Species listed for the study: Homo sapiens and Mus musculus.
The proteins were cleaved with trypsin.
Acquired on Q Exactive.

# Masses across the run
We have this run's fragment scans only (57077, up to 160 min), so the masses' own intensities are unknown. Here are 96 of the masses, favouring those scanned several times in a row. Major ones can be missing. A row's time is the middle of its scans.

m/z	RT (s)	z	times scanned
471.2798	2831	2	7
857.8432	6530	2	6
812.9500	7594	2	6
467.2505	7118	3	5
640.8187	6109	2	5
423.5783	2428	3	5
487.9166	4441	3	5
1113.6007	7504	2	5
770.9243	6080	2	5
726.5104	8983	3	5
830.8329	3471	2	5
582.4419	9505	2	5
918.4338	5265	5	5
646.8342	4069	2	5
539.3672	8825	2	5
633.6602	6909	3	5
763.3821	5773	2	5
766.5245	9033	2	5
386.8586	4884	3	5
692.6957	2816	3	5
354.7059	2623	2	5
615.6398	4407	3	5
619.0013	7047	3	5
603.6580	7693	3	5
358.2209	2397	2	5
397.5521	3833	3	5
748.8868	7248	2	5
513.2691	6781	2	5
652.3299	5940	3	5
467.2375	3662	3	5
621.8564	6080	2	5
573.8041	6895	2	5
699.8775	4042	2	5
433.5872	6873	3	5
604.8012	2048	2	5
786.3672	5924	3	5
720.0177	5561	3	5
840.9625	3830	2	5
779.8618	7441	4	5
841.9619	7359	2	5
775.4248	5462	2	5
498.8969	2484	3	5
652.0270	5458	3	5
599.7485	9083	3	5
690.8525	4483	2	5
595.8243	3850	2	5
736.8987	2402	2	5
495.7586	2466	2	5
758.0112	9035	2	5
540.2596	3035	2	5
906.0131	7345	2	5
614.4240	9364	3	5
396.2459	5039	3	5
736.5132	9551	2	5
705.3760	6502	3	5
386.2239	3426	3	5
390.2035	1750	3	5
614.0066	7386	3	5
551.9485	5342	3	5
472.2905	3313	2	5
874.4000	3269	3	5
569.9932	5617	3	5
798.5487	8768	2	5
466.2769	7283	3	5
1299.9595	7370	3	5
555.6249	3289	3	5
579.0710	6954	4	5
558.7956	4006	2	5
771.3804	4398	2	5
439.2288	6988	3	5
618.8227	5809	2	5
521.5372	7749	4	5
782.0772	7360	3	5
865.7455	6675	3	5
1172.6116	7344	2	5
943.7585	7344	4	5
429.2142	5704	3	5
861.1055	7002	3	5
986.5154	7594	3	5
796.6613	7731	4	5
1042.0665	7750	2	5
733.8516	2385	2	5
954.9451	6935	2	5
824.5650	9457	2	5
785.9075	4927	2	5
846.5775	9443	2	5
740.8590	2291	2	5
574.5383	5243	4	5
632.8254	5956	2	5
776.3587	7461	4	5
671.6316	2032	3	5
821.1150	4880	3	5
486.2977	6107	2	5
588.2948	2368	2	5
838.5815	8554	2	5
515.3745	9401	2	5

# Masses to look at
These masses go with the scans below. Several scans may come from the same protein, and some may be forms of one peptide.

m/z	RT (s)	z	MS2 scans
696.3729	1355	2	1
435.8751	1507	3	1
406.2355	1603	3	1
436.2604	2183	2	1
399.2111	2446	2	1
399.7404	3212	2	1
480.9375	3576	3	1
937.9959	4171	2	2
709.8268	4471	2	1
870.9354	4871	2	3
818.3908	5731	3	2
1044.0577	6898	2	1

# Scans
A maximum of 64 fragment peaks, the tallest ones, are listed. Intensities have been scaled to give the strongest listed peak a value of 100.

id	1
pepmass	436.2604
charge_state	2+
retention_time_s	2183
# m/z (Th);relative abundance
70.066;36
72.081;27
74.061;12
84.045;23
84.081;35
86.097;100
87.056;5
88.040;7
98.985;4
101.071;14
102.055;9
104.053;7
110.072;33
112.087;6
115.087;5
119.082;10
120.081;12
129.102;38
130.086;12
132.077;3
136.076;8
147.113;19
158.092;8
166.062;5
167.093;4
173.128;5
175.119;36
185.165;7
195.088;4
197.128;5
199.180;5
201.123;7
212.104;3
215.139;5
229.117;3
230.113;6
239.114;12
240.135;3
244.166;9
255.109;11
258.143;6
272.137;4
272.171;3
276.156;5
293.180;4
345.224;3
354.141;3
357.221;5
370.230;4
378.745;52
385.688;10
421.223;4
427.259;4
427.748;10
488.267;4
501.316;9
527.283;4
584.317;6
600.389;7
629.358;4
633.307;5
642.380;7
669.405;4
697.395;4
Ion assignments: 175.119 y1 +R; 345.224 y3 +GI; 501.316 y5 +GV; 600.389 y6 +V; 378.745 y7++ +R; 272.137 b2 +DR; 527.283 b5 +VGV; 584.317 b6 +G; 697.395 b7 +I; 158.092 y1-NH3; 370.230 y7-NH3++; 255.109 b2-NH3; 88.040 a1; 669.405 a7; 427.259 precursor-H2O++; 427.748 precursor-NH3++; 72.081 imm(V); 86.097 imm(L/I); 112.087 imm(R-NH3)
Best hit: DRVGVGIR
Reliability: firm, 99%

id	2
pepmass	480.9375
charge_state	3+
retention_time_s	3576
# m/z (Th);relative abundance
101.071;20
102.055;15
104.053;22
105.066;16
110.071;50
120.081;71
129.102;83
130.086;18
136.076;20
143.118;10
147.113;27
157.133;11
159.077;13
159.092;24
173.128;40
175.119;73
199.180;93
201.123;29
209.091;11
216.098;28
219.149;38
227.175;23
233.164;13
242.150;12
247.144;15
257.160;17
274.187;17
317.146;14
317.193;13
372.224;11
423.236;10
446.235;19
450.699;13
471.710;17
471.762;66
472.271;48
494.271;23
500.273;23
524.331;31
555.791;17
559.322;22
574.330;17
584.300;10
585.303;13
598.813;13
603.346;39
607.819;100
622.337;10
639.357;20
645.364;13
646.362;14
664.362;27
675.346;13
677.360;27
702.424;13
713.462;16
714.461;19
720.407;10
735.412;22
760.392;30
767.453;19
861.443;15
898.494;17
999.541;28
Ion assignments: 175.119 y1 +R; 274.187 y2 +V; 524.331 y4 +HL; 639.357 y5 +D; 767.453 y6 +K; 898.494 y7 +M; 999.541 y8 +T; 500.273 y8++; 607.819 y10++ +SQ; 664.362 y11++ +L; 227.175 b2 +LL; 257.160 y2-NH3; 622.337 y5-NH3; 555.791 y9-NH3++; 598.813 y10-H2O++; 199.180 a2; 317.146 internal SQT; 494.271 internal KDHL; 101.071 imm(Q); 104.053 imm(M); 110.071 imm(H)
Best hit: LLSQTMKDHLVR
Reliability: firm, 99%

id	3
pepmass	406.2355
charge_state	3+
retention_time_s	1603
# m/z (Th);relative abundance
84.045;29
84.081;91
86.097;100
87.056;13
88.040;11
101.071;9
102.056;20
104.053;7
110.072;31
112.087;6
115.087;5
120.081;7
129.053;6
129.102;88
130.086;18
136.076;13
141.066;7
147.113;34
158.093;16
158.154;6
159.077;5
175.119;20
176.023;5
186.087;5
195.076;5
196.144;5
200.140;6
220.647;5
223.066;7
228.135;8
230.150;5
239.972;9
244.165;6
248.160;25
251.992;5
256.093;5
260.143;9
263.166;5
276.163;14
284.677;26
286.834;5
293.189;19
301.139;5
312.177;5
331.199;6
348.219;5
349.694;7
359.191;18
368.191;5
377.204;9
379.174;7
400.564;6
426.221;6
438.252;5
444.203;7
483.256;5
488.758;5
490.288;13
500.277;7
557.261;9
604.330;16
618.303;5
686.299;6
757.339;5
Ion assignments: 147.113 y1 +K; 248.160 y2 +T; 377.204 y3 +E; 490.288 y4 +I; 604.330 y5 +N; 129.102 b2++ +KK; 130.086 y1-NH3; 230.150 y2-H2O; 359.191 y3-H2O; 483.256 b4-NH3; 400.564 precursor-NH3+++; 84.045 imm(E-H2O); 84.081 imm(K-NH3); 86.097 imm(L/I); 87.056 imm(N); 88.040 imm(D); 101.071 imm(Q); 102.056 imm(E)
Best hit: KKDQINIETK
Reliability: firm, 99%

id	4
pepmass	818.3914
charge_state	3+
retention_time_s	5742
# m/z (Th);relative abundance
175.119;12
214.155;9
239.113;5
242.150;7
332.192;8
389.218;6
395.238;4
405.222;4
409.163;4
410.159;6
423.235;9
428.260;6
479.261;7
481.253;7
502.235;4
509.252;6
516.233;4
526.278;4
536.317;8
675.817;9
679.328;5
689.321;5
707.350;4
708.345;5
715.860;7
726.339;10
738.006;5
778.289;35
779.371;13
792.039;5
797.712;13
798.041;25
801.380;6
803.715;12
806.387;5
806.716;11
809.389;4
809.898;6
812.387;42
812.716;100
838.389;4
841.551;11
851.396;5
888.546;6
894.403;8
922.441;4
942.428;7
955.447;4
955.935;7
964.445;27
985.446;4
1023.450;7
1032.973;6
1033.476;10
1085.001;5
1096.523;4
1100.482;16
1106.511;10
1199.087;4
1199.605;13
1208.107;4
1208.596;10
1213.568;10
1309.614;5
Ion assignments: 175.119 y1 +R; 708.345 y6; 779.371 y7 +A; 894.403 y8 +D; 1023.450 y9 +E; 1309.614 y12 +TGK; 964.445 y17++; 1032.973 y18++ +H; 1106.511 y19++ +F; 738.006 y19+++; 242.150 b2 +QL; 389.218 b3 +F; 526.278 b4 +H; 516.233 b8++; 715.860 b12++; 955.447 y17-H2O++; 955.935 y17-NH3++; 509.252 b4-NH3; 707.350 b12-NH3++; 214.155 a2; 812.387 precursor-H2O+++; 812.716 precursor-NH3+++; 1033.476 y18++ isotope
Best hit: QLFHPEQLITGKEDAANNYAR plus a potassium ion in place of a proton (+37.956 Da), site not determined
Reliability: good, 90%

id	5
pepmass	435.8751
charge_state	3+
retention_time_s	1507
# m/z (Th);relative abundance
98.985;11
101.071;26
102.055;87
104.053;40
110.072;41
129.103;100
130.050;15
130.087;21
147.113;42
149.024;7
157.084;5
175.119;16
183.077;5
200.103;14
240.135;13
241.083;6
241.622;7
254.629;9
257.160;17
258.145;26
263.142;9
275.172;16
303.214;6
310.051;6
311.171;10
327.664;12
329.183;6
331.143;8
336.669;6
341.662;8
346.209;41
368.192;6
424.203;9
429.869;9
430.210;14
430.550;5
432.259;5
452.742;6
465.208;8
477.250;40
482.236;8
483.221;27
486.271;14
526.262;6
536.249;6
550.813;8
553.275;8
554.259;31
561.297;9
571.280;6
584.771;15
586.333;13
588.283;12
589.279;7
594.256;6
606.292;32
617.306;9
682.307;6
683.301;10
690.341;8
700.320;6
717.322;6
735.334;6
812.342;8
Ion assignments: 147.113 y1 +K; 275.172 y2 +Q; 346.209 y3 +A; 477.250 y4 +M; 606.292 y5 +E; 735.334 y6 +E; 589.279 y11++; 200.103 b2 +QA; 571.280 b6; 700.320 b7 +E; 129.103 y1-H2O; 130.087 y1-NH3; 257.160 y2-H2O; 258.145 y2-NH3; 329.183 y3-NH3; 588.283 y5-H2O; 717.322 y6-H2O; 183.077 b2-NH3; 311.171 b3-NH3; 368.192 b4-NH3; 482.236 b5-H2O; 483.221 b5-NH3; 241.622 b5-H2O++; 553.275 b6-H2O; 554.259 b6-NH3; 683.301 b7-NH3; 341.662 b7-H2O++; 812.342 b8-NH3; 101.071 a1; 429.869 precursor-H2O+++; 331.143 internal MAQ; 102.055 imm(E); 104.053 imm(M)
Best hit: QAKGDAEEMAQK
Reliability: firm, 99%

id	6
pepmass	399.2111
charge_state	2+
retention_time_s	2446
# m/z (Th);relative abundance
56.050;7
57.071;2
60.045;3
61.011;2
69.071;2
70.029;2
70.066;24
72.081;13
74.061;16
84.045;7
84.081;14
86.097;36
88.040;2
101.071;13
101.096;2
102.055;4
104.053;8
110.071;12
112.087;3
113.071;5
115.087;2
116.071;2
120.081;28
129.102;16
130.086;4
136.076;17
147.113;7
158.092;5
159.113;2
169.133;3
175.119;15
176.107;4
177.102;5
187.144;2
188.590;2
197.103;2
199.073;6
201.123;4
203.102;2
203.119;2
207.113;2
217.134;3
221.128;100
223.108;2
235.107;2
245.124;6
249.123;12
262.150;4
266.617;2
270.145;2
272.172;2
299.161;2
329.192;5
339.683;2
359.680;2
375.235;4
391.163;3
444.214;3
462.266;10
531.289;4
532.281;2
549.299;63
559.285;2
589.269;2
Ion assignments: 175.119 y1 +R; 262.150 y2 +S; 375.235 y3 +I; 462.266 y4 +S; 549.299 y5 +S; 249.123 b2 +TF; 158.092 y1-NH3; 245.124 y2-NH3; 531.289 y5-H2O; 339.683 y6-H2O++; 74.061 a1; 221.128 a2; 201.123 internal SI; 207.113 internal FS-CO; 235.107 internal FS; 60.045 imm(S); 86.097 imm(L/I); 112.087 imm(R-NH3); 120.081 imm(F)
Best hit: TFSSISR
Reliability: firm, 99%

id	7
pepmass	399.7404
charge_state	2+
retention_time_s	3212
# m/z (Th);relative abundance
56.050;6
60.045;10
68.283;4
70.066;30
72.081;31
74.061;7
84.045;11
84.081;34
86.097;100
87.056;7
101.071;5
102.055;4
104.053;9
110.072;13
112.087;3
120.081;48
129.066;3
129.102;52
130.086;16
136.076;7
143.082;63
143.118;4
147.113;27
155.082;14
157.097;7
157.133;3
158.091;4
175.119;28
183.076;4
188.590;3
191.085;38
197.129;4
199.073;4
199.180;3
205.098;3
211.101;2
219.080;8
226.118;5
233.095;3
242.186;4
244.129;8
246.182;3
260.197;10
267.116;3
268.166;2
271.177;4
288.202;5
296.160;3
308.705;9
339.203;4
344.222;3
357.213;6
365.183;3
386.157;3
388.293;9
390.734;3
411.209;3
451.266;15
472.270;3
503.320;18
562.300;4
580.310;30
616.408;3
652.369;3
Ion assignments: 147.113 y1 +K; 260.197 y2 +L; 388.293 y3 +K; 503.320 y4 +D; 616.408 y5 +L; 308.705 y5++; 344.222 y6++ +A; 183.076 b2 +[Gln->pyro-Glu]-QA; 296.160 b3 +L; 652.369 b6 +DKL; 129.102 y1-H2O; 130.086 y1-NH3; 242.186 y2-H2O; 84.045 a1; 155.082 a2; 268.166 a3; 390.734 precursor-H2O++; 357.213 internal LDK; 84.081 imm(K-NH3); 86.097 imm(L/I); 101.071 imm(Q)
Best hit: [Gln->pyro-Glu]-QALDKLK
Reliability: firm, 99%

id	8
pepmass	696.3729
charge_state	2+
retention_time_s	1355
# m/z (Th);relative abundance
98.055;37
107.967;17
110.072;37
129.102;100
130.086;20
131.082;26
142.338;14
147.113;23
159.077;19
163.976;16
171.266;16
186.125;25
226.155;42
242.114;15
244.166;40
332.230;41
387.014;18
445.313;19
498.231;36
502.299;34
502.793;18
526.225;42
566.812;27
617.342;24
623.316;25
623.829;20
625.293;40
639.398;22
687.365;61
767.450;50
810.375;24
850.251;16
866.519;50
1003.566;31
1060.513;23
Ion assignments: 147.113 y1 +K; 332.230 y3 +GK; 445.313 y4 +L; 639.398 y6 +GH; 767.450 y7 +Q; 866.519 y8 +V; 1003.566 y9 +H; 502.299 y9++; 566.812 y10++ +E; 617.342 y11++ +T; 159.077 b2 +SA; 526.225 b5 +TEH; 625.293 b6 +V; 810.375 b8 +QG; 1060.513 b10 +HL; 623.316 b12++ +GK; 129.102 y1-H2O; 130.086 y1-NH3; 242.114 b3-H2O; 131.082 a2; 498.231 a5; 687.365 precursor-H2O++; 186.125 internal GK; 110.072 imm(H)
Best hit: SATEHVQGHLGKK
Reliability: firm, 99%

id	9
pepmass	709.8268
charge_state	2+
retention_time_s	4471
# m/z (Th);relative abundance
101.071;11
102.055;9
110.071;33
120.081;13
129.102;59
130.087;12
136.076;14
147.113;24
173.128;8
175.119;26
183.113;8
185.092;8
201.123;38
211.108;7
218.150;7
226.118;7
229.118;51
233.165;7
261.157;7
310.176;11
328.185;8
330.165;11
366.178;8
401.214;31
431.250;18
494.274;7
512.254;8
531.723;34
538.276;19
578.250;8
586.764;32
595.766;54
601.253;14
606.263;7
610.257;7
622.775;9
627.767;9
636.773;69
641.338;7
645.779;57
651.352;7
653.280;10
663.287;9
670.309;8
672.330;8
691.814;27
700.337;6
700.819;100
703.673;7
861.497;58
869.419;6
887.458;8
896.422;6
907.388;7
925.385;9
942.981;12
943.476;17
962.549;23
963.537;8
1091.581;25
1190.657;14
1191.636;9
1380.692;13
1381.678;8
Ion assignments: 147.113 y1 +K; 218.150 y2 +A; 512.254 y4 +MY; 925.385 y7 +FD[Cation:Ca]L; 595.766 y9++ +HK; 653.280 y10++ +D; 229.118 b2 +LD; 366.178 b3 +H; 494.274 b4 +K; 641.338 b5 +F; 907.388 b7 +D[Cation:Ca]L; 601.253 b9++ +MY; 636.773 b10++ +A; 129.102 y1-H2O; 130.087 y1-NH3; 586.764 y9-H2O++; 211.108 b2-H2O; 627.767 b10-H2O++; 201.123 a2; 700.819 precursor-H2O++; 110.071 imm(H); 120.081 imm(F); 136.076 imm(Y)
Best hit: LDHKFDLMYAK and a calcium ion in place of two protons (+37.947 Da), position not fixed by the fragments
Reliability: good, 90%

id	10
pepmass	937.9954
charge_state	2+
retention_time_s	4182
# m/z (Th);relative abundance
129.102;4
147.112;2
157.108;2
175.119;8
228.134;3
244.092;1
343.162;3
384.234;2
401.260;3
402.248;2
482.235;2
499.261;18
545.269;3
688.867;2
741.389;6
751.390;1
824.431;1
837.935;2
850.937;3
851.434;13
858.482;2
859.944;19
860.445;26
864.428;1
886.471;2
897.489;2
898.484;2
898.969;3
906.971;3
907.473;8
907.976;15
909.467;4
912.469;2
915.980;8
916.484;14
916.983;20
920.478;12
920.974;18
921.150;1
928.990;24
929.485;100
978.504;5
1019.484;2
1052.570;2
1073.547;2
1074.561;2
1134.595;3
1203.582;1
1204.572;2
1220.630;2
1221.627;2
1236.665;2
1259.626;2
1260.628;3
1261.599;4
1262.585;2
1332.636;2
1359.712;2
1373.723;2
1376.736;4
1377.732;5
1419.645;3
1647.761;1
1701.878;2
Ion assignments: 175.119 y1 +R; 402.248 y3 +LN; 978.504 y8; 1134.595 y9 +R; 1376.736 y11 +IE; 688.867 y11++; 859.944 y14++ +NLD; 384.234 b3 +RNL; 499.261 b4 +D; 741.389 b6 +IE; 897.489 b7 +R; 1359.712 b11; 850.937 b14++ +NLN; 157.108 y1-H2O; 864.428 y7-NH3; 1701.878 y14-NH3; 851.434 y14-NH3++; 482.235 b4-NH3; 928.990 precursor-H2O++; 929.485 precursor-NH3++; 228.134 internal NL; 343.162 internal NLD; 860.445 y14++ isotope; 1377.732 y11 isotope
Best hit: RNLDIERPTYTNLNR
Reliability: firm, 99%

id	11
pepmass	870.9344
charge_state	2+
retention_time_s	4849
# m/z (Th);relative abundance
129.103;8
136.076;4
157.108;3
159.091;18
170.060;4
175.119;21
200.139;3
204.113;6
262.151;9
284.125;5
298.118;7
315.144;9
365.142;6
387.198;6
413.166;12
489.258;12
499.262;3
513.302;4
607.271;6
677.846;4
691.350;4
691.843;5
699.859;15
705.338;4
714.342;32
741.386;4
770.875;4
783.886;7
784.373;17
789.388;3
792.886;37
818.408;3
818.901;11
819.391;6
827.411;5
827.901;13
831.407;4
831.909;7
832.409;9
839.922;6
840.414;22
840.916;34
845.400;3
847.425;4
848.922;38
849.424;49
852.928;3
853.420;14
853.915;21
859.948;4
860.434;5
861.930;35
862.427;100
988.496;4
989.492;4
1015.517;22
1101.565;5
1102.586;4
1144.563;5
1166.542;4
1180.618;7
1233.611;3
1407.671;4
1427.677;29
Ion assignments: nothing assigned
Best hit: unknown

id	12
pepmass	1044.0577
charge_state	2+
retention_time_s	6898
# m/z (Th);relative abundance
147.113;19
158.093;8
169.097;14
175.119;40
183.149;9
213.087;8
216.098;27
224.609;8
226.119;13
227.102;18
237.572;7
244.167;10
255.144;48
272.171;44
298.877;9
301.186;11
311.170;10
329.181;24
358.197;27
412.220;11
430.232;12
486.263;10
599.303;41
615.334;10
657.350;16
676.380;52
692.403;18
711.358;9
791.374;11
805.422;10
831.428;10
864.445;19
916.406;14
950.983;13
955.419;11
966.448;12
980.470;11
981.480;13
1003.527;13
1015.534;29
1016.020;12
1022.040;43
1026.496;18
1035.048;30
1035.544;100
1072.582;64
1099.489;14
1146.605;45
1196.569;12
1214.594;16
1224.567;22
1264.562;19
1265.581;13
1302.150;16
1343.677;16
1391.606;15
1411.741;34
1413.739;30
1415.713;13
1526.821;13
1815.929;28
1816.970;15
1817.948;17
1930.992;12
Ion assignments: 175.119 y1 +R; 272.171 y2 +P; 676.380 y6; 805.422 y7 +E; 1072.582 y10 +PGL; 216.098 b2 +NT; 329.181 b3 +L; 430.232 b4 +T; 657.350 b6 +NI; 1015.534 b9 +AMR; 1411.741 b13; 1815.929 b17; 158.093 y1-NH3; 255.144 y2-NH3; 1413.739 y13-NH3; 1526.821 y14-NH3; 311.170 b3-H2O; 412.220 b4-H2O; 711.358 b7-NH3; 301.186 a3; 1035.048 precursor-H2O++; 1035.544 precursor-NH3++
Best hit: NTLTNIAMRPGLEGYALPR
Reliability: firm, 99%

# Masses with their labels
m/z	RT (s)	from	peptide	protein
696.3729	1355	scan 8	SATEHVQGHLGKK	GRK2
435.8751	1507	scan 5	QAKGDAEEMAQK	EPB41L2
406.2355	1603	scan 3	KKDQINIETK	UPF2
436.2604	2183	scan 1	DRVGVGIR	MCM5
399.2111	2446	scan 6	TFSSISR	LRBA
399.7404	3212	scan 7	[Gln->pyro-Glu]-QALDKLK	CHORDC1
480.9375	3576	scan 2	LLSQTMKDHLVR	LRBA
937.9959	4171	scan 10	RNLDIERPTYTNLNR	TUBA1A (or a close relative)
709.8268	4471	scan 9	LDHKFDLMYAK + a calcium ion in place of two protons (+37.947 Da) (site open)	TUBA1A (or a close relative)
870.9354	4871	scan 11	not assigned	-
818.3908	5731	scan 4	QLFHPEQLITGKEDAANNYAR, carrying a potassium ion in place of a proton (+37.956 Da) at an undetermined site	TUBA1A (or a close relative)
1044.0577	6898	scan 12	NTLTNIAMRPGLEGYALPR	MCM5

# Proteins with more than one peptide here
- Scans 1 and 12: 2 peptides of DNA replication licensing factor MCM5 (MCM5, P33992). These scans cover residues 177-195 and 283-290 of its 734 residues.
- Scans 2 and 6: 2 peptides of Lipopolysaccharide-responsive and beige-like anchor protein (LRBA, P50851). These scans cover residues 1883-1894 and 2339-2345 of its 2863 residues.
- Scans 4, 9 and 10: 3 peptides of Tubulin alpha-1A chain (TUBA1A, Q71U36). These scans cover residues 85-105, 215-229 and 391-401 of its 451 residues. Each could also come from a close relative.